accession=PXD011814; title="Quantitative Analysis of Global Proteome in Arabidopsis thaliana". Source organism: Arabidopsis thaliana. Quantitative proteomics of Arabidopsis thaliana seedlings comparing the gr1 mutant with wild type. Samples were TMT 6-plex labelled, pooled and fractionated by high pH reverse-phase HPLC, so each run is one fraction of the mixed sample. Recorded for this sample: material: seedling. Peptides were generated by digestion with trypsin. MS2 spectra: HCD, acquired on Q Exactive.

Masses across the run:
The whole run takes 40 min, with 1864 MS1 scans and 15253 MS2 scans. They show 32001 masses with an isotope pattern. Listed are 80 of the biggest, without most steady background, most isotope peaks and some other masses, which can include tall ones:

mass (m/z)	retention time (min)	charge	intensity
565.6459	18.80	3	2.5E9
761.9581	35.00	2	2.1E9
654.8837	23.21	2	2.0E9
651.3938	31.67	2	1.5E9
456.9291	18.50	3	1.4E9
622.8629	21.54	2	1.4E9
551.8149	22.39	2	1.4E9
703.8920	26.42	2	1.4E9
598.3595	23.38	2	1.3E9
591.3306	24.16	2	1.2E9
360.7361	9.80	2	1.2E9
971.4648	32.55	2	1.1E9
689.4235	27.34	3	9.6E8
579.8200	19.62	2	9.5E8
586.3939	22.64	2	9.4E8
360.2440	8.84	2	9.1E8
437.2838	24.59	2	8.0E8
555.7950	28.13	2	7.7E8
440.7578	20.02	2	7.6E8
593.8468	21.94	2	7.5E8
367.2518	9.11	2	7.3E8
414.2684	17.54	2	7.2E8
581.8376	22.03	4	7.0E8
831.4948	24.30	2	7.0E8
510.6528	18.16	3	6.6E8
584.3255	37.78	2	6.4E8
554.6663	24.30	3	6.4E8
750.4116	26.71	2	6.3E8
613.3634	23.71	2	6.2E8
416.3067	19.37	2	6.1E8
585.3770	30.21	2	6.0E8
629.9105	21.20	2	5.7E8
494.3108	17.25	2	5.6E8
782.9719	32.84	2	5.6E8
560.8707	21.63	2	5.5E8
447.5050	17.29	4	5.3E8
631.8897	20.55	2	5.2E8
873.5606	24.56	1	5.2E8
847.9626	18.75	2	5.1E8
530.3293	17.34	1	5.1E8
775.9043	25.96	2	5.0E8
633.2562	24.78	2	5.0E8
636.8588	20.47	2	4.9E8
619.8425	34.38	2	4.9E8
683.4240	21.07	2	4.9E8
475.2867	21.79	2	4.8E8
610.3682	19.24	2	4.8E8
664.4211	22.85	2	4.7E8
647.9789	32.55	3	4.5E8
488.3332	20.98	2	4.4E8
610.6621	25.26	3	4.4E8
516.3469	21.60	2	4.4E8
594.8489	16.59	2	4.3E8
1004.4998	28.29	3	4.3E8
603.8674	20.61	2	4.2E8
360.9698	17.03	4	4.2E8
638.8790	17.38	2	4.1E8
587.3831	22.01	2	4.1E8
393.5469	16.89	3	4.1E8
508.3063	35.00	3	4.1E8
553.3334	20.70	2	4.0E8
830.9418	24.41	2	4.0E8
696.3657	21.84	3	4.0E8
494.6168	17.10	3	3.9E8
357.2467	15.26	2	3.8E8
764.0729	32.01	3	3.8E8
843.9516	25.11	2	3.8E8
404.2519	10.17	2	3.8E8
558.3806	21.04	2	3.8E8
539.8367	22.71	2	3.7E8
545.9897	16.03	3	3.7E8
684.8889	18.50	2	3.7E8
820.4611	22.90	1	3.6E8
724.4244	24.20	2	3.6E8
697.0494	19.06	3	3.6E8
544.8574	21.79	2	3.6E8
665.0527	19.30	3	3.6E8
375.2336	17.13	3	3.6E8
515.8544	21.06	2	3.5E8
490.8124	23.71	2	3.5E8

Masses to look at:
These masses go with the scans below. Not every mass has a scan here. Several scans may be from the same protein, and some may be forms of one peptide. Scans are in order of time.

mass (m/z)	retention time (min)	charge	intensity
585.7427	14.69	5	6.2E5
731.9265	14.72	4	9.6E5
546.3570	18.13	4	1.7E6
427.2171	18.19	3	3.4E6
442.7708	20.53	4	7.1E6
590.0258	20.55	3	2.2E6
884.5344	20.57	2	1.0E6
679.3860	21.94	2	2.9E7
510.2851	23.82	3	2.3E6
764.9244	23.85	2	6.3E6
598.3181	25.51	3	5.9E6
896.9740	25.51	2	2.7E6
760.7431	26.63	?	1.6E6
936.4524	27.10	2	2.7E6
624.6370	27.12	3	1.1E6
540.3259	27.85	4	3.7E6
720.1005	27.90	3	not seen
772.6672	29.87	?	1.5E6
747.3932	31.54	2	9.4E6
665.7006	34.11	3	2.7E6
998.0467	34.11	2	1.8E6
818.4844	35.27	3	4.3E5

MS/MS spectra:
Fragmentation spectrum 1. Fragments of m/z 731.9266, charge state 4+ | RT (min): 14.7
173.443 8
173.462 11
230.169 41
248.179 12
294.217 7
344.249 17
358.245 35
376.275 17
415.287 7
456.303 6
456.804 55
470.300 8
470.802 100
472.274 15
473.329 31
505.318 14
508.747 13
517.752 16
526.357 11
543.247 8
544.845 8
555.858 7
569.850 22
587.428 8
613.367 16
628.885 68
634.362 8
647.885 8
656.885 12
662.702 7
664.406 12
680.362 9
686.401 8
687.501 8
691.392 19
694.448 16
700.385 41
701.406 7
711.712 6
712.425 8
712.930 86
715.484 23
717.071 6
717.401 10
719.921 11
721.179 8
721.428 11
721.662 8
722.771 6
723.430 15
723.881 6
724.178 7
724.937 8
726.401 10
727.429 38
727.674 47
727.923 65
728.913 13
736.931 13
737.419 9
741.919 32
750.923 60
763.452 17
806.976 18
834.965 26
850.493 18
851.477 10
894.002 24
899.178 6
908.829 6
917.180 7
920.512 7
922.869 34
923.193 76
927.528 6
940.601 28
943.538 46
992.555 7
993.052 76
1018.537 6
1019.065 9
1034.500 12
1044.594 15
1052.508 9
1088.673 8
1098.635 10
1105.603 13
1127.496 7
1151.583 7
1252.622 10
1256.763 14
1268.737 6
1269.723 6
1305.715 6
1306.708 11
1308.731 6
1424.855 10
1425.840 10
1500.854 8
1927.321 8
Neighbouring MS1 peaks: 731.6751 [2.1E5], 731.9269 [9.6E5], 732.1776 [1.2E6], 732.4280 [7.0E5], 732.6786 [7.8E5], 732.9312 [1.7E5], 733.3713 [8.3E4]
ID: [+229.1629]-K[+229.1629]QPQPTSSSTPAPAK[+229.1629]PEEK[+229.1629] (0.99)
Peak assignments:
376.275,y1+
505.318,y2+
634.362,y3+
1088.673,y5+
544.845,y5++
1256.763,y7+
628.885,y7++
664.406,y8++
1424.855,y9+
712.930,y9++
763.452,y10++
806.976,y11++
850.493,y12++
894.002,y13++
993.052,y15++
1105.603,y17++
587.428,b1+
294.217,b1++
715.484,b2+
358.245,b2++
940.601,b4+
470.802,b4++
569.850,b6++
613.367,b7++
656.885,b8++
1500.854,b10+
750.923,b10++
834.965,b12++
647.885,b8-H2O++
691.392,b9-H2O++
741.919,b10-H2O++
687.501,a2+
727.429,p-H2O++++
727.674,p-NH3++++
526.357,int(PAK[+229.1629])
694.448,int(PAPAK[+229.1629])
230.169,cleaved tag
727.923,p-NH3++++ iso1

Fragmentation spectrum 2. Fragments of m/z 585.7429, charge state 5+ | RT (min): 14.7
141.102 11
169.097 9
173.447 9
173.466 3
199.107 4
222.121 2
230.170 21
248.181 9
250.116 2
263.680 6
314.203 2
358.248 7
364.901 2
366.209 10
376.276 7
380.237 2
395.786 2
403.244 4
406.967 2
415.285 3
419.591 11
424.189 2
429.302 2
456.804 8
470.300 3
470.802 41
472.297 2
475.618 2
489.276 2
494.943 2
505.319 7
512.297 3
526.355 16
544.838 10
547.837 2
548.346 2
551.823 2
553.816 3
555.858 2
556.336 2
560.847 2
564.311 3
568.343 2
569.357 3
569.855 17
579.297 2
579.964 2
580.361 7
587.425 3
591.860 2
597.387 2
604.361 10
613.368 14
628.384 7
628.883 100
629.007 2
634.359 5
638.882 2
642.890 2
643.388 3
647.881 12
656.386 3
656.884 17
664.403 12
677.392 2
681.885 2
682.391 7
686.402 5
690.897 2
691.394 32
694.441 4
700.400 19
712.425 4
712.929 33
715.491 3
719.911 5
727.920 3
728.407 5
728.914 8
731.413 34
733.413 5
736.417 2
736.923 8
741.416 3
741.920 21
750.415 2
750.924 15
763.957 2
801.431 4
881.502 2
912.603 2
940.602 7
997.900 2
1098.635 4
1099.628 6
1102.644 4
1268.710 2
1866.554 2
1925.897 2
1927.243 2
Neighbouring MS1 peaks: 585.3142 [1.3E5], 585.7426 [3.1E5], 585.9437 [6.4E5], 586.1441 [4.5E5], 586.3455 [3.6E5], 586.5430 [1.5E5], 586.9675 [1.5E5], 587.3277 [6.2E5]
The same neutral mass as scan 1, in a different charge state and at about the same time. Shared peaks include that scan's b10++, y1+, y2+, y3+, y5++, y7++, y8++ and y9++.
ID: [+229.1629]-K[+229.1629]QPQPTSSSTPAPAK[+229.1629]PEEK[+229.1629] (0.99)
Peak assignments:
376.276,y1+
505.319,y2+
634.359,y3+
731.413,y4+
366.209,y4++
544.838,y5++
580.361,y6++
628.883,y7++
419.591,y7+++
664.403,y8++
712.929,y9++
475.618,y9+++
587.425,b1+
715.491,b2+
358.248,b2++
940.602,b4+
470.802,b4++
569.855,b6++
613.368,b7++
656.884,b8++
700.400,b9++
750.924,b10++
560.847,b6-H2O++
604.361,b7-H2O++
647.881,b8-H2O++
691.394,b9-H2O++
741.920,b10-H2O++
912.603,a4+
141.102,int(PA-CO)
169.097,int(PA)
199.107,int(PT)
429.302,int(AK[+229.1629])
526.355,int(PAK[+229.1629])
597.387,int(APAK[+229.1629])
694.441,int(PAPAK[+229.1629])
230.170,cleaved tag

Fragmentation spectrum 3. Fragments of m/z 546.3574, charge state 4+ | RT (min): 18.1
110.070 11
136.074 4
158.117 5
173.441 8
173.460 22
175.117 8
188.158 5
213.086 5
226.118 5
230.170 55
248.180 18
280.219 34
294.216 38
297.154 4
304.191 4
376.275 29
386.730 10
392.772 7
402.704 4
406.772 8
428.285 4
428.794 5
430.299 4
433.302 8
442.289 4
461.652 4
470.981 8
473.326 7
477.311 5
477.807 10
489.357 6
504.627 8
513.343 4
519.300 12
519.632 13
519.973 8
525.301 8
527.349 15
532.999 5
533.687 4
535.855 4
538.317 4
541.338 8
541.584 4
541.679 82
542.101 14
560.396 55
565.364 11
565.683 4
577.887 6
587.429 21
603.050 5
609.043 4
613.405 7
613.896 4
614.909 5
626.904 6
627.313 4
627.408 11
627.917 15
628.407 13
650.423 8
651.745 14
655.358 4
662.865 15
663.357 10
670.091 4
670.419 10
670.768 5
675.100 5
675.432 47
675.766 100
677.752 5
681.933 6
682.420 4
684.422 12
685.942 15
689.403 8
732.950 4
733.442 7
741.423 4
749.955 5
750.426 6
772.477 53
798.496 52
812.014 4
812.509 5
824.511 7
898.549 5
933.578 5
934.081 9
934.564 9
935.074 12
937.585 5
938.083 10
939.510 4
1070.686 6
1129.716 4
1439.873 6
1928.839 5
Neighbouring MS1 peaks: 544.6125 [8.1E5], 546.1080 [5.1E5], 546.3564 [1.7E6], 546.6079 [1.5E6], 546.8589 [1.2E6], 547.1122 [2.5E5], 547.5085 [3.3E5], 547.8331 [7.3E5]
ID: [+229.1629]-K[+229.1629]PQAAVK[+229.1629]PDALK[+229.1629] (0.99)
Peak assignments:
376.275,y1+
489.357,y2+
560.396,y3+
675.432,y4+
772.477,y5+
1129.716,y6+
565.364,y6++
614.909,y7++
650.423,y8++
685.942,y9++
798.496,y11++
587.429,b1+
294.216,b1++
406.772,b3++
442.289,b4++
477.807,b5++
527.349,b6++
470.981,b7+++
812.014,b9++
541.679,b9+++
603.050,b11+++
937.585,b5-NH3+
542.101,p-NH3++++
213.086,int(PD)
226.118,int(PQ)
297.154,int(PQA)
230.170,cleaved tag
812.509,b9++ iso1

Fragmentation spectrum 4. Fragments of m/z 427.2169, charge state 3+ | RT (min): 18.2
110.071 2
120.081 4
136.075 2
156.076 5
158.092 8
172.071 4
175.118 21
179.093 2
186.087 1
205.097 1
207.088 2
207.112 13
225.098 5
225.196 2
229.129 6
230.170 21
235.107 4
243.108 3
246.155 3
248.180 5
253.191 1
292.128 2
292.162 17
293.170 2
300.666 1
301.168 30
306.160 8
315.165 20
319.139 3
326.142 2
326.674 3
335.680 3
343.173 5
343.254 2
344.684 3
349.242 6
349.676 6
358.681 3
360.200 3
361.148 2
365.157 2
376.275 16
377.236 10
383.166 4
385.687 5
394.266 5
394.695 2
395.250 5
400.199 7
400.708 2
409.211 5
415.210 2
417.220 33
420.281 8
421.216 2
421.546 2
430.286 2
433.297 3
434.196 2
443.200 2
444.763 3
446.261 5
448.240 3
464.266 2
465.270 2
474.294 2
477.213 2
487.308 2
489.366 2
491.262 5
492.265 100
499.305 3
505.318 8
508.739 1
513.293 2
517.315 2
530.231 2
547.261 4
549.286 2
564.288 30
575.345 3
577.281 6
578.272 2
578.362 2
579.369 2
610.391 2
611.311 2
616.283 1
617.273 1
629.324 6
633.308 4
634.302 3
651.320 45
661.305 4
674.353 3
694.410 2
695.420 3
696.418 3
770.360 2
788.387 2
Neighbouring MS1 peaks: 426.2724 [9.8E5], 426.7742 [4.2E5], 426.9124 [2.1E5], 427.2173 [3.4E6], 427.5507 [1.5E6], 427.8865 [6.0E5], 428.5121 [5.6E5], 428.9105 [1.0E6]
ID: unknown

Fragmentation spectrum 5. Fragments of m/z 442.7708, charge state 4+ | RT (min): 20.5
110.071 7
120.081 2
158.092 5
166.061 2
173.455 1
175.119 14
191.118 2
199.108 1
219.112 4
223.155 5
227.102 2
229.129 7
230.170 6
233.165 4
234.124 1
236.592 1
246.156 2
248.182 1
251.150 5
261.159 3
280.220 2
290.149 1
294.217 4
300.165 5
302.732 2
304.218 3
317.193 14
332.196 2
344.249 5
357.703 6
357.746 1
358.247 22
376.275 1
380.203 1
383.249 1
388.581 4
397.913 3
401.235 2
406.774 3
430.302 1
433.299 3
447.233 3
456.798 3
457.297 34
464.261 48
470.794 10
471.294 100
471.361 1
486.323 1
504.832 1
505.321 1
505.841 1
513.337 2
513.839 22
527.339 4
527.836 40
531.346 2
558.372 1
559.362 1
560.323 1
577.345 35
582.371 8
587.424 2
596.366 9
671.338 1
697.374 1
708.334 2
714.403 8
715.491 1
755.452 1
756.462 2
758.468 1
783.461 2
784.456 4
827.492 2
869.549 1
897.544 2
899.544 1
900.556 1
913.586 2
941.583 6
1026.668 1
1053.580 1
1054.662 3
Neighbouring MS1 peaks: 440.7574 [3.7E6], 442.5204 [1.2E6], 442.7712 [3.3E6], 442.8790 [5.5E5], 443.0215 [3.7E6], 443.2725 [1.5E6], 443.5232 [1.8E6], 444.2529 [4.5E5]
ID: [+229.1629]-K[+229.1629]QPEIHLFAAR (0.99)
Peak assignments:
175.119,y1+
246.156,y2+
317.193,y3+
464.261,y4+
577.345,y5+
714.403,y6+
357.703,y6++
827.492,y7+
1053.580,y9+
587.424,b1+
294.217,b1++
715.491,b2+
358.247,b2++
406.774,b3++
941.583,b4+
471.294,b4++
1054.662,b5+
527.836,b5++
596.366,b6++
397.913,b6+++
158.092,y1-NH3+
229.129,y2-NH3+
300.165,y3-NH3+
447.233,y4-NH3+
560.323,y5-NH3+
697.374,y6-NH3+
913.586,a4+
1026.668,a5+
191.118,int(FA-CO)
199.108,int(PE-CO)
219.112,int(FA)
223.155,int(IH-CO)
227.102,int(PE)
233.165,int(LF-CO)
251.150,int(IH)
261.159,int(LF)
290.149,int(FAA)
332.196,int(LFA)
110.071,immonium H
120.081,immonium F
230.170,cleaved tag

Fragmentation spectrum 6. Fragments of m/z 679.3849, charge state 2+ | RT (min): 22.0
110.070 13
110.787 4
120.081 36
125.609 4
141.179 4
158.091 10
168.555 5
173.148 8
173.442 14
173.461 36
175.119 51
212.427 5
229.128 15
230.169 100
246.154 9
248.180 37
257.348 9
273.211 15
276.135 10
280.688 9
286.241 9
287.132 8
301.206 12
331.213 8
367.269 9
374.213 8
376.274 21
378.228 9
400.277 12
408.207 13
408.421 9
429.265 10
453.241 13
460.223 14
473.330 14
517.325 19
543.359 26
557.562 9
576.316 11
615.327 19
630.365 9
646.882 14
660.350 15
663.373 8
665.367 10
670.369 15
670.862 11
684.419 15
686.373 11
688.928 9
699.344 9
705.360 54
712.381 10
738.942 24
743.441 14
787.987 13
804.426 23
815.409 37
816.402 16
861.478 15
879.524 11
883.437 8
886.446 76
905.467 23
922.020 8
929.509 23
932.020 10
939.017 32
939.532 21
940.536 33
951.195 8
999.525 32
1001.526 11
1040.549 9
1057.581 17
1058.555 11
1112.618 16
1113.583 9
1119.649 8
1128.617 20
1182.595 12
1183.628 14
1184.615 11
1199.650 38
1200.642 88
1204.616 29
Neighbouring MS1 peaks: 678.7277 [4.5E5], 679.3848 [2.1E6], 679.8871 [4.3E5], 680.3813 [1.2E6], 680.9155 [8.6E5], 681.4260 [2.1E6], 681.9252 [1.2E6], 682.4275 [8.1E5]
ID: [+229.1629]-AQGEAEAILAR (0.99)
Peak assignments:
175.119,y1+
246.154,y2+
543.359,y5+
743.441,y7+
929.509,y9+
1057.581,y10+
301.206,b1+
429.265,b2+
615.327,b4+
686.373,b5+
815.409,b6+
886.446,b7+
999.525,b8+
1112.618,b9+
158.091,y1-NH3+
229.128,y2-NH3+
1040.549,y10-NH3+
273.211,a1+
670.369,p-H2O++
670.862,p-NH3++
230.169,cleaved tag

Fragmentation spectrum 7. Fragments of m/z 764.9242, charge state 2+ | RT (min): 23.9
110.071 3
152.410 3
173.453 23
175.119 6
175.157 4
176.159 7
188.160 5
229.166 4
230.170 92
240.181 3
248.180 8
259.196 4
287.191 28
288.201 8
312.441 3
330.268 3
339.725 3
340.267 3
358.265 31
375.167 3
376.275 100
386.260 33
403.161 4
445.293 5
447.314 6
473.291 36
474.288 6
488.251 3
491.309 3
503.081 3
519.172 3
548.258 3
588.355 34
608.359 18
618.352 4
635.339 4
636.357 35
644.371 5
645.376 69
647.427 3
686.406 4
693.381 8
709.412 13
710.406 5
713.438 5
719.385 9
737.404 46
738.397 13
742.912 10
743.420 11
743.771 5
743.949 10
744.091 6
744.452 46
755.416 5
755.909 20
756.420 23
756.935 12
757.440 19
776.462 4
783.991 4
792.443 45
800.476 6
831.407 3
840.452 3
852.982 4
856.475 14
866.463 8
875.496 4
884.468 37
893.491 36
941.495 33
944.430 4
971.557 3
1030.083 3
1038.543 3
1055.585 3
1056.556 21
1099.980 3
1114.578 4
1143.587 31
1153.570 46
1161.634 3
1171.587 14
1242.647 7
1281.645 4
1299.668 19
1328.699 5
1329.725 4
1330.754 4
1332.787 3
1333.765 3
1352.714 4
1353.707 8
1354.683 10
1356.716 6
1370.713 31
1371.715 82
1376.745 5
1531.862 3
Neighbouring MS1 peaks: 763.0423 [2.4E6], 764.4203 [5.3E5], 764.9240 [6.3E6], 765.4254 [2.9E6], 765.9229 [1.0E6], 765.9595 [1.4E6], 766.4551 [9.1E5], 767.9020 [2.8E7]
ID: [+229.1629]-GVSYTFGPDK[+229.1629] (0.99)
Peak assignments:
376.275,y1+
588.355,y3+
645.376,y4+
792.443,y5+
893.491,y6+
1056.556,y7+
1143.587,y8+
1242.647,y9+
287.191,b1+
386.260,b2+
473.291,b3+
636.357,b4+
737.404,b5+
884.468,b6+
941.495,b7+
1038.543,b8+
1153.570,b9+
719.385,b5-H2O+
866.463,b6-H2O+
259.196,a1+
358.265,a2+
445.293,a3+
608.359,a4+
709.412,a5+
856.475,a6+
230.170,cleaved tag

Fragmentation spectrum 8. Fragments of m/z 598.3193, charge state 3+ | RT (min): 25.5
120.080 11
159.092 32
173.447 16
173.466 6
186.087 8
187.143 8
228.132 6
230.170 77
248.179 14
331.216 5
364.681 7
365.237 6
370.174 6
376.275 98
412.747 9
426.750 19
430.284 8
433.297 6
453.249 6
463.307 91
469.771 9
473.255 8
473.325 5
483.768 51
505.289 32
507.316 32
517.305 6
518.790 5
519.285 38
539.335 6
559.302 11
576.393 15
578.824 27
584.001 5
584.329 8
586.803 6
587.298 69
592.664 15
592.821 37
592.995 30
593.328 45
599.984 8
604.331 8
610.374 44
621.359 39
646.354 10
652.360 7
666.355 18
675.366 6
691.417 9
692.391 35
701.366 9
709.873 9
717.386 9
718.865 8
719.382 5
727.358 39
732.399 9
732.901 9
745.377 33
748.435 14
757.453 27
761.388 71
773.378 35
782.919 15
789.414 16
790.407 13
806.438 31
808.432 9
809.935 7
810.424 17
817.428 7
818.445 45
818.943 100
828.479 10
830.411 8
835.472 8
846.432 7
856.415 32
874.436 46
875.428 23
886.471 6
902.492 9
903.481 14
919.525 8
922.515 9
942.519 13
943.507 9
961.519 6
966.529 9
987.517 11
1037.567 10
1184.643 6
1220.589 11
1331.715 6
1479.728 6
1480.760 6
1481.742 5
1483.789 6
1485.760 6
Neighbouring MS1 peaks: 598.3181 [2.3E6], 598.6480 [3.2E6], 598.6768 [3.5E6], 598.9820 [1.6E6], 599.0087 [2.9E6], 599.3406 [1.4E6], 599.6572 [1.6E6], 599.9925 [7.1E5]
ID: [+229.1629]-ENNWTLNANMK[+229.1629] (0.99)
Peak assignments:
376.275,y1+
507.316,y2+
621.359,y3+
692.391,y4+
806.438,y5+
919.525,y6+
473.255,b2+
587.298,b3+
773.378,b4+
987.517,b6+
604.331,y3-NH3+
675.366,y4-NH3+
789.414,y5-NH3+
902.492,y6-NH3+
856.415,b5-H2O+
331.216,a1+
559.302,a3+
745.377,a4+
159.092,immonium W
230.170,cleaved tag

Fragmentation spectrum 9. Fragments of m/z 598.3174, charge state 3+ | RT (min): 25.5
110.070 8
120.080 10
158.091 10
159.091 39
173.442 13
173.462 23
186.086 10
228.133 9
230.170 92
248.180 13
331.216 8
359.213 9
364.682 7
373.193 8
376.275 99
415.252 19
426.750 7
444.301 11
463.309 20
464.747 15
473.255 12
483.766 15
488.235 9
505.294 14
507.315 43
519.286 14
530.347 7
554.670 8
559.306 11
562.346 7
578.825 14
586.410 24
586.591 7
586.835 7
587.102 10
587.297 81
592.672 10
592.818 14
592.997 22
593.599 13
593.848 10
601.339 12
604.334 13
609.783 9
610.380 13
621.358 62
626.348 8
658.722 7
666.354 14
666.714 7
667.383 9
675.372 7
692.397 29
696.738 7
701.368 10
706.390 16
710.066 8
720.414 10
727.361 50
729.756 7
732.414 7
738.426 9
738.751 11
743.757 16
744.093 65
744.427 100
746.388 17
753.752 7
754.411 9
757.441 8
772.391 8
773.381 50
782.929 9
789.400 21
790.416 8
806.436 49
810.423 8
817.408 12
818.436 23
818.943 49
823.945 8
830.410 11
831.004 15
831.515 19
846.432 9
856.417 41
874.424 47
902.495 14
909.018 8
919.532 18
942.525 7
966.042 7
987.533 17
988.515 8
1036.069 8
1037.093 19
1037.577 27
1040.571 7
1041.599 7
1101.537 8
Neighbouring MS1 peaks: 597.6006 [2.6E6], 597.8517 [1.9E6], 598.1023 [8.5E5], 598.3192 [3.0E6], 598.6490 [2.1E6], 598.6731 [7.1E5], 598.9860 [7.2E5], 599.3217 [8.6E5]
The same precursor as scan 8 and at about the same time. The peaks in common include that scan's b3+, b4+, y1+, y2+, y3+, y4+, y5+ and y6+.
ID: [+229.1629]-ENNWTLNANMK[+229.1629] (0.99)
Peak assignments:
376.275,y1+
507.315,y2+
621.358,y3+
692.397,y4+
806.436,y5+
919.532,y6+
359.213,b1+
473.255,b2+
587.297,b3+
773.381,b4+
874.424,b5+
1101.537,b7+
604.334,y3-NH3+
675.372,y4-NH3+
902.495,y6-NH3+
856.417,b5-H2O+
331.216,a1+
559.306,a3+
846.432,a5+
159.091,immonium W
230.170,cleaved tag

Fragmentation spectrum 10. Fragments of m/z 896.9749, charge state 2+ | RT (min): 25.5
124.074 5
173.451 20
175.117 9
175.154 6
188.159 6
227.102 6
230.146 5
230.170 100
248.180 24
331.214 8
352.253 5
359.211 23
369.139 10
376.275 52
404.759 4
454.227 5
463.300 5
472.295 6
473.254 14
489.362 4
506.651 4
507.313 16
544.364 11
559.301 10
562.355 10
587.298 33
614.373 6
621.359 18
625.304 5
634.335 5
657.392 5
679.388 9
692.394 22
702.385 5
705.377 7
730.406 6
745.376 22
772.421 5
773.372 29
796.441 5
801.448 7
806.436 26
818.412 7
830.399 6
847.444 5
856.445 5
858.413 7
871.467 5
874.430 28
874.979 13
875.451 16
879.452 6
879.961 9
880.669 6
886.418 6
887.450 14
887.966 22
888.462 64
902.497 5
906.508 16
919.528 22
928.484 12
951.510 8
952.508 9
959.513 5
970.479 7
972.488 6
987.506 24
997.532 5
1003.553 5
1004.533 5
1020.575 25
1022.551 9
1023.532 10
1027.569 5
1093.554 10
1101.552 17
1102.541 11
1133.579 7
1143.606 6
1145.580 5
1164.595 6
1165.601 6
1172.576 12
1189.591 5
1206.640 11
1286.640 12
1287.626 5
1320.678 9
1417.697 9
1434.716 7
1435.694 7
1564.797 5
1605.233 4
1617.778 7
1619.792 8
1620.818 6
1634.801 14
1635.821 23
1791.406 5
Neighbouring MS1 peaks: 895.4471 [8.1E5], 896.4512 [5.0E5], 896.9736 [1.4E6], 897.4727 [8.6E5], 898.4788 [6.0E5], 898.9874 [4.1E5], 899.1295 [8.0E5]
Same neutral mass as scan 8, at another charge and at about the same time. The peaks in common include scan 8's b4+, b6+, y1+, y2+, y3+, y4+, y5+ and y6+.
ID: [+229.1629]-ENNWTLNANMK[+229.1629] (0.99)
Peak assignments:
376.275,y1+
507.313,y2+
621.359,y3+
692.394,y4+
806.436,y5+
919.528,y6+
1020.575,y7+
1206.640,y8+
1320.678,y9+
1434.716,y10+
359.211,b1+
473.254,b2+
587.298,b3+
773.372,b4+
874.430,b5+
987.506,b6+
1101.552,b7+
1172.576,b8+
1286.640,b9+
1417.697,b10+
902.497,y6-NH3+
1003.553,y7-NH3+
970.479,b6-NH3+
331.214,a1+
559.301,a3+
745.376,a4+
959.513,a6+
887.966,p-H2O++
888.462,p-NH3++
230.170,cleaved tag

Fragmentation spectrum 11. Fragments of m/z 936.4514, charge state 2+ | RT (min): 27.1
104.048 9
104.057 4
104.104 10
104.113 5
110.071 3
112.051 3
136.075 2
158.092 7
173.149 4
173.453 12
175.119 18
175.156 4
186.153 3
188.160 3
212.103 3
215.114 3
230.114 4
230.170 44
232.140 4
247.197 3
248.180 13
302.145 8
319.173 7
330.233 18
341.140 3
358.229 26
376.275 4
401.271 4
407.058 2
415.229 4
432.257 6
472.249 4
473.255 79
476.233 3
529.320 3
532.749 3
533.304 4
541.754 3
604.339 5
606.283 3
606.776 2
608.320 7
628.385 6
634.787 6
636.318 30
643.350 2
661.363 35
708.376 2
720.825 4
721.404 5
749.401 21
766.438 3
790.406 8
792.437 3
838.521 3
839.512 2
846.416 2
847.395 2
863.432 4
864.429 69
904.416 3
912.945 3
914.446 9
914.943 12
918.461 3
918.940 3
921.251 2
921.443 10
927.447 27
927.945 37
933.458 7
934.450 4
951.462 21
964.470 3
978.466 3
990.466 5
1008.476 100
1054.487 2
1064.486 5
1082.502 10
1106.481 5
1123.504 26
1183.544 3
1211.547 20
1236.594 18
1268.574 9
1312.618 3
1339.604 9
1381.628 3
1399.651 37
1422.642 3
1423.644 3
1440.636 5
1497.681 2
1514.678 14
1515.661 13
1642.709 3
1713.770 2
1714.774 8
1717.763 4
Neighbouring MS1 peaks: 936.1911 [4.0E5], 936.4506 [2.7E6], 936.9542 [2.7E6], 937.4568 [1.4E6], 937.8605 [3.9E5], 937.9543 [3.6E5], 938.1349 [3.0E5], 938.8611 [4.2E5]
ID: [+229.1629]-QDYIDSMEGATLSGR (0.99)
Peak assignments:
175.119,y1+
232.140,y2+
319.173,y3+
432.257,y4+
533.304,y5+
604.339,y6+
661.363,y7+
790.406,y8+
921.443,y9+
1008.476,y10+
1123.504,y11+
1236.594,y12+
1399.651,y13+
1514.678,y14+
358.229,b1+
473.255,b2+
636.318,b3+
749.401,b4+
864.429,b5+
951.462,b6+
1082.502,b7+
1211.547,b8+
1268.574,b9+
1339.604,b10+
158.092,y1-NH3+
215.114,y2-NH3+
302.145,y3-NH3+
415.229,y4-NH3+
643.350,y7-H2O+
904.416,y9-NH3+
990.466,y10-H2O+
1106.481,y11-NH3+
846.416,b5-H2O+
847.395,b5-NH3+
933.458,b6-H2O+
1064.486,b7-H2O+
1422.642,b11-H2O+
330.233,a1+
608.320,a3+
721.404,a4+
1183.544,a8+
927.447,p-H2O++
927.945,p-NH3++
212.103,int(GAT-H2O)
230.114,int(GAT)
136.075,immonium Y
230.170,cleaved tag
1423.644,b11-H2O+ iso1

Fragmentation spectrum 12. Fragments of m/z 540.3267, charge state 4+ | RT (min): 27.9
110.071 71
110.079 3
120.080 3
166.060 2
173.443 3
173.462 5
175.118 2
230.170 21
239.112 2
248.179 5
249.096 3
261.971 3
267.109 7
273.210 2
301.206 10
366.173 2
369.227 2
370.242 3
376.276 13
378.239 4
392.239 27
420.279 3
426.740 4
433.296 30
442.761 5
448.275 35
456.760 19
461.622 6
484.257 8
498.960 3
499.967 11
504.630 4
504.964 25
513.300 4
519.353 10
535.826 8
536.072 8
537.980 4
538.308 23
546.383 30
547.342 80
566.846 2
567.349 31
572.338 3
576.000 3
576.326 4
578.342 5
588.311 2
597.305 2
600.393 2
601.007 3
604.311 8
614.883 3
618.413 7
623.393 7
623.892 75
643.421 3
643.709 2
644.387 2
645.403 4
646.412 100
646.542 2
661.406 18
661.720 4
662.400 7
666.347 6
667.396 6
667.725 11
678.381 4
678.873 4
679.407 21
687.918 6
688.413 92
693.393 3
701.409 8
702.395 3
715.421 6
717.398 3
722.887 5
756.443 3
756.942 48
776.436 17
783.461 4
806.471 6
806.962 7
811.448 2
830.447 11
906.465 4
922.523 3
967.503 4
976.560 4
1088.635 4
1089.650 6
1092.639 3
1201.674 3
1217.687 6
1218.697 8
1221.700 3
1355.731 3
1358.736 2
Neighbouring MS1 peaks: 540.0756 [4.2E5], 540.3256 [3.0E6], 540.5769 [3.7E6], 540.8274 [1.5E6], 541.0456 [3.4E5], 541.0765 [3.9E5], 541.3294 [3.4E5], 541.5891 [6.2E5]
ID: [+229.1629]-AFVVHELK[+229.1629]DDLGK[+229.1629] (0.99)
Peak assignments:
376.276,y1+
433.296,y2+
546.383,y3+
661.406,y4+
776.436,y5+
567.349,y6++
623.892,y7++
688.413,y8++
756.942,y9++
504.964,y9+++
806.471,y10++
537.980,y10+++
301.206,b1+
448.275,b2+
547.342,b3+
646.412,b4+
783.461,b5+
392.239,b5++
456.760,b6++
513.300,b7++
461.622,b8+++
499.967,b9+++
806.962,b10++
538.308,b10+++
576.000,b11+++
644.387,y4-NH3+
614.883,y7-H2O++
679.407,y8-H2O++
273.210,a1+
420.279,a2+
519.353,a3+
618.413,a4+
535.826,p-H2O++++
536.072,p-NH3++++
239.112,int(HE-CO)
249.096,int(HE-H2O)
267.109,int(HE)
600.393,int(ELK[+229.1629])
715.421,int(ELK[+229.1629]D)
110.071,immonium H
120.080,immonium F
230.170,cleaved tag

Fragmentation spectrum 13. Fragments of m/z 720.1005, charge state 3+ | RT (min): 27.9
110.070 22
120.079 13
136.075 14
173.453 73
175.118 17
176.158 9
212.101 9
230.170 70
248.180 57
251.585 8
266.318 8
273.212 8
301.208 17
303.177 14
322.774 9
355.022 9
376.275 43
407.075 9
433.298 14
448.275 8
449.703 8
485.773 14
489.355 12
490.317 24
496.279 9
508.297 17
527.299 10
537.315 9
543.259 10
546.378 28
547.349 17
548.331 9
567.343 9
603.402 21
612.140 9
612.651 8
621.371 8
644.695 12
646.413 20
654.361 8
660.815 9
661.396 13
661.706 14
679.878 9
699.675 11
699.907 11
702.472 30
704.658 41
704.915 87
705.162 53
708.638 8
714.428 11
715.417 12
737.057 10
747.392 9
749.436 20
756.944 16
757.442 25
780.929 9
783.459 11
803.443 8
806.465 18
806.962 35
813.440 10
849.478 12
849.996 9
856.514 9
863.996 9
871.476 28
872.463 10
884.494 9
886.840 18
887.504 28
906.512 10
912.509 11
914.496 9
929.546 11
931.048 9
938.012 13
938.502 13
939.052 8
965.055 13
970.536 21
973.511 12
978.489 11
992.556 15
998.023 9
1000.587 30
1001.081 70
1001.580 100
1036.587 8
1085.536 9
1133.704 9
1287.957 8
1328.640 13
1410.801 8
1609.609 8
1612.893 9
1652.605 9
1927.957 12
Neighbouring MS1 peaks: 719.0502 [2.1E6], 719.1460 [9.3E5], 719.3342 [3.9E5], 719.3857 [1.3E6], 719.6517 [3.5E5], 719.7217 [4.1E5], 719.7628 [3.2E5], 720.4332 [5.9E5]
The same neutral mass as scan 12, in a different charge state and at about the same time. The peaks in common include scan 12's b10++, y1+, y2+, y3+, y4+, y6++, y9++ and y10++.
ID: [+229.1629]-AFVVHELK[+229.1629]DDLGK[+229.1629] (0.99)
Peak assignments:
376.275,y1+
433.298,y2+
546.378,y3+
661.396,y4+
1133.704,y6+
567.343,y6++
756.944,y9++
806.465,y10++
929.546,y12++
301.208,b1+
448.275,b2+
547.349,b3+
646.413,b4+
783.459,b5+
912.509,b6+
749.436,b9++
1612.893,b10+
806.962,b10++
273.212,a1+
714.428,p-NH3+++
715.417,int(ELK[+229.1629]D)
110.070,immonium H
120.079,immonium F
230.170,cleaved tag
757.442,y9++ iso1

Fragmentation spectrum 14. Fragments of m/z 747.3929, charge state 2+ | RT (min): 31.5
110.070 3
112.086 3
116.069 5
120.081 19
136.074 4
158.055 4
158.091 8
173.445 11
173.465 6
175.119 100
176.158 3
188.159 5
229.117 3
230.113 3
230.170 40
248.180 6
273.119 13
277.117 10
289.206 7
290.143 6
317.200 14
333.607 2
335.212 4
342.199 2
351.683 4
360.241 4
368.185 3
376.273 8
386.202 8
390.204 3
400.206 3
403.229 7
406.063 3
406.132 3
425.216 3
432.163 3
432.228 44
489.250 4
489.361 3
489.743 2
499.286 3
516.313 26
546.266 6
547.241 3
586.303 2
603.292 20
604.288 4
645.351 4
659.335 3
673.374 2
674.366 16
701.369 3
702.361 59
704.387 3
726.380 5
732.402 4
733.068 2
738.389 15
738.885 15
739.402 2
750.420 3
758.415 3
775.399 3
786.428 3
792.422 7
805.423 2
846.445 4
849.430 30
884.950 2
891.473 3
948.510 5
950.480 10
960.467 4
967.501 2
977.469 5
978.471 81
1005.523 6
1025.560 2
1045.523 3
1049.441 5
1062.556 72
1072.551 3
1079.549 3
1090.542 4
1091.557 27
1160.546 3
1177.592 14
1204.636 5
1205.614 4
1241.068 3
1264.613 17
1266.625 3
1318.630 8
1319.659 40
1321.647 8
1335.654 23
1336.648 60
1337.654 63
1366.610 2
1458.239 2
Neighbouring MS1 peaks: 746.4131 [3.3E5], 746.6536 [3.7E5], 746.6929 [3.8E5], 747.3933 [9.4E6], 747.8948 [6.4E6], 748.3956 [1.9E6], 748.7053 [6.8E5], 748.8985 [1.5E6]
ID: [+229.1629]-SDGGGVFEILDR (0.99)
Peak assignments:
175.119,y1+
290.143,y2+
403.229,y3+
516.313,y4+
645.351,y5+
792.422,y6+
948.510,y8+
1005.523,y9+
1062.556,y10+
1177.592,y11+
317.200,b1+
432.228,b2+
489.250,b3+
546.266,b4+
603.292,b5+
702.361,b6+
849.430,b7+
978.471,b8+
1091.557,b9+
1204.636,b10+
1319.659,b11+
158.091,y1-NH3+
273.119,y2-NH3+
386.202,y3-NH3+
499.286,y4-NH3+
775.399,y6-NH3+
1045.523,y10-NH3+
1160.546,y11-NH3+
960.467,b8-H2O+
289.206,a1+
674.366,a6+
950.480,a8+
738.389,p-H2O++
738.885,p-NH3++
229.117,int(LD)
277.117,int(FE)
342.199,int(ILD)
390.204,int(FEI)
112.086,immonium R-NH3
120.081,immonium F
230.170,cleaved tag

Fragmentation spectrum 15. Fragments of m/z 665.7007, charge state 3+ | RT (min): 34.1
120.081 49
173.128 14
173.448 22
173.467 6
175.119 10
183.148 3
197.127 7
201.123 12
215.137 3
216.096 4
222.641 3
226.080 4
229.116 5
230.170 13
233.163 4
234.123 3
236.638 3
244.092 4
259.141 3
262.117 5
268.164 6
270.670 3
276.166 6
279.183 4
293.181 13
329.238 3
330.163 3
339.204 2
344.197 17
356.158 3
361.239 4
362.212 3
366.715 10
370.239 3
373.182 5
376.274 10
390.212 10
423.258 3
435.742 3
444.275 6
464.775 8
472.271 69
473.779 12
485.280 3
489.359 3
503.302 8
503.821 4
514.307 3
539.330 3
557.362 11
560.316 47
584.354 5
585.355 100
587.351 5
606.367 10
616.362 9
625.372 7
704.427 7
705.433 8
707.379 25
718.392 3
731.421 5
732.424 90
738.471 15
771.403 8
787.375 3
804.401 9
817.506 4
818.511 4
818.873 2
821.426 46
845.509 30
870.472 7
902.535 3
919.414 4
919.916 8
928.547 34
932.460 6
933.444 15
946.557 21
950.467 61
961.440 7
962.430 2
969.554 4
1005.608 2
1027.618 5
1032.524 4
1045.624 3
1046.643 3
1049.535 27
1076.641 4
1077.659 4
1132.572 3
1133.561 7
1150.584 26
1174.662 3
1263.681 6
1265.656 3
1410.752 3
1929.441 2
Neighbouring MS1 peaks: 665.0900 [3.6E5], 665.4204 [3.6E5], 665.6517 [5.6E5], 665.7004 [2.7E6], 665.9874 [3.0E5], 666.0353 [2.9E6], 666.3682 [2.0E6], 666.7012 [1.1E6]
ID: [+229.1629]-NQIFITVENFGLNTR (0.99)
Peak assignments:
175.119,y1+
276.166,y2+
390.212,y3+
560.316,y5+
707.379,y6+
821.426,y7+
950.467,y8+
1049.535,y9+
1150.584,y10+
1263.681,y11+
1410.752,y12+
472.271,b2+
585.355,b3+
732.424,b4+
845.509,b5+
946.557,b6+
1045.624,b7+
1174.662,b8+
259.141,y2-NH3+
373.182,y3-NH3+
485.280,y4-H2O+
804.401,y7-NH3+
932.460,y8-H2O+
933.444,y8-NH3+
1132.572,y10-H2O+
1133.561,y10-NH3+
928.547,b6-H2O+
1027.618,b7-H2O+
444.275,a2+
557.362,a3+
704.427,a4+
173.128,int(TV-CO)
197.127,int(IT-H2O)
201.123,int(TV)
215.137,int(IT)
216.096,int(NT)
226.080,int(EN-H2O)
229.116,int(VE)
234.123,int(NF-CO)
244.092,int(EN)
262.117,int(NF)
330.163,int(TVE)
120.081,immonium F
230.170,cleaved tag

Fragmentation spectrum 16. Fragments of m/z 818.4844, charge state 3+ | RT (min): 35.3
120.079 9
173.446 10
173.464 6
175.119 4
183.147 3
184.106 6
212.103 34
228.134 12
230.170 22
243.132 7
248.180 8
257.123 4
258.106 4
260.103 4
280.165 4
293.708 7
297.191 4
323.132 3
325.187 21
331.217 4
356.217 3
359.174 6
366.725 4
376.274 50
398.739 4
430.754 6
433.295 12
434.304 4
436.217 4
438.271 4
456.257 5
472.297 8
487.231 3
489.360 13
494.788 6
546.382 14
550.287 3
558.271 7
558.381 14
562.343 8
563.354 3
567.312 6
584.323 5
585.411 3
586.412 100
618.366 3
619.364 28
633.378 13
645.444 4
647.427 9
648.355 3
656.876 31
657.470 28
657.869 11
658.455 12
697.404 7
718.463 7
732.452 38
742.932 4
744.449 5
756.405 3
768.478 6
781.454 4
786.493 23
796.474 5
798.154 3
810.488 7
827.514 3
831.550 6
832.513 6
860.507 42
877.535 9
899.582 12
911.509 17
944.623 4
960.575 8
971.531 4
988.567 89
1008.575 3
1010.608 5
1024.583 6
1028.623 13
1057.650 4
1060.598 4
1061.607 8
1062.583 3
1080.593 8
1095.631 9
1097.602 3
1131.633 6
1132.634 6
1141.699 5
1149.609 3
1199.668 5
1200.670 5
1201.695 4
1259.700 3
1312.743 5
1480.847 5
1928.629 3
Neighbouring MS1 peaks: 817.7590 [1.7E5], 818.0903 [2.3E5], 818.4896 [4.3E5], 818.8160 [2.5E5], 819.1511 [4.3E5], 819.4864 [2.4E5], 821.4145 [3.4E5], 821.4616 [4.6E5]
ID: [+229.1629]-EIFLQQPNLLELEAPIK[+229.1629] (0.99)
Peak assignments:
376.274,y1+
489.360,y2+
586.412,y3+
293.708,y3++
786.493,y5+
899.582,y6+
1028.623,y7+
1141.699,y8+
472.297,b2+
619.364,b3+
732.452,b4+
860.507,b5+
988.567,b6+
1199.668,b8+
1312.743,b9+
768.478,y5-H2O+
1010.608,y7-H2O+
562.343,y8-H2O++
971.531,b6-NH3+
331.217,a1+
832.513,a5+
960.575,a6+
184.106,int(PN-CO)
212.103,int(PN)
228.134,int(NL)
243.132,int(LE)
257.123,int(QQ)
325.187,int(PNL)
356.217,int(LLE)
438.271,int(PNLL)
567.312,int(PNLLE)
120.079,immonium F
230.170,cleaved tag
1200.670,b8+ iso1

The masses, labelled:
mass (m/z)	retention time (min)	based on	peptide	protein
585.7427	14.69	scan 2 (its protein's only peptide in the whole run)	[+229.1629]-K[+229.1629]QPQPTSSSTPAPAK[+229.1629]PEEK[+229.1629]	CWC16B (rests on one peptide)
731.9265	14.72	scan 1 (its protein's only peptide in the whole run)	[+229.1629]-K[+229.1629]QPQPTSSSTPAPAK[+229.1629]PEEK[+229.1629]	CWC16B (rests on one peptide)
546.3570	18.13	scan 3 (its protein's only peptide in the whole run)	[+229.1629]-K[+229.1629]PQAAVK[+229.1629]PDALK[+229.1629]	PTI13 (rests on one peptide)
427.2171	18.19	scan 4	unknown	-
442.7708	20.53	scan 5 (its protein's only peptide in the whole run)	[+229.1629]-K[+229.1629]QPEIHLFAAR	Auxin-responsive protein (A0A7G2DNF5) (rests on one peptide)
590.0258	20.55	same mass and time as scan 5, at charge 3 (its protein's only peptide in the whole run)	[+229.1629]-K[+229.1629]QPEIHLFAAR	Auxin-responsive protein (A0A7G2DNF5) (rests on one peptide)
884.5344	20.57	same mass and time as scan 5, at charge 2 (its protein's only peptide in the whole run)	[+229.1629]-K[+229.1629]QPEIHLFAAR	Auxin-responsive protein (A0A7G2DNF5) (rests on one peptide)
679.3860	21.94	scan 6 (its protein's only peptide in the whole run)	[+229.1629]-AQGEAEAILAR	hypothetical protein (A0A7G2F177) (rests on one peptide)
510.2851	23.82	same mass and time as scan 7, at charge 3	[+229.1629]-GVSYTFGPDK[+229.1629]	TOPP2 (or a close relative)
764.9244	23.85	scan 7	[+229.1629]-GVSYTFGPDK[+229.1629]	TOPP2 (or a close relative)
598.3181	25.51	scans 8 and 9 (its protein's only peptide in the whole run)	[+229.1629]-ENNWTLNANMK[+229.1629]	OEP21B (rests on one peptide)
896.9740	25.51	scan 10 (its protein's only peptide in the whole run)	[+229.1629]-ENNWTLNANMK[+229.1629]	OEP21B (rests on one peptide)
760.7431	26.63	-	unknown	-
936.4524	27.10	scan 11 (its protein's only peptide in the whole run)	[+229.1629]-QDYIDSMEGATLSGR	ZDS1 (rests on one peptide)
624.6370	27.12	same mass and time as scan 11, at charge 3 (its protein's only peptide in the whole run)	[+229.1629]-QDYIDSMEGATLSGR	ZDS1 (rests on one peptide)
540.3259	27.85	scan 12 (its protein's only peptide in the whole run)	[+229.1629]-AFVVHELK[+229.1629]DDLGK[+229.1629]	CSD2 (rests on one peptide)
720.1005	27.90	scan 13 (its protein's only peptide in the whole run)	[+229.1629]-AFVVHELK[+229.1629]DDLGK[+229.1629]	CSD2 (rests on one peptide)
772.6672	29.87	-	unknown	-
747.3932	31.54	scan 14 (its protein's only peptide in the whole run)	[+229.1629]-SDGGGVFEILDR	At5g67130 (rests on one peptide)
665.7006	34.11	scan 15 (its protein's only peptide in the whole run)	[+229.1629]-NQIFITVENFGLNTR	ndhF (rests on one peptide)
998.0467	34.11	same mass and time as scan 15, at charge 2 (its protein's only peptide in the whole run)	[+229.1629]-NQIFITVENFGLNTR	ndhF (rests on one peptide)
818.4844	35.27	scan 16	[+229.1629]-EIFLQQPNLLELEAPIK[+229.1629]	TOPP2 (or a close relative)

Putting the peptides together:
- Scans 7 and 16: 2 peptides of Serine/threonine-protein phosphatase PP1 isozyme 2 (TOPP2, P48482). These scans cover residues 50-66 and 228-237 of its 312 residues. Each could also come from a close relative.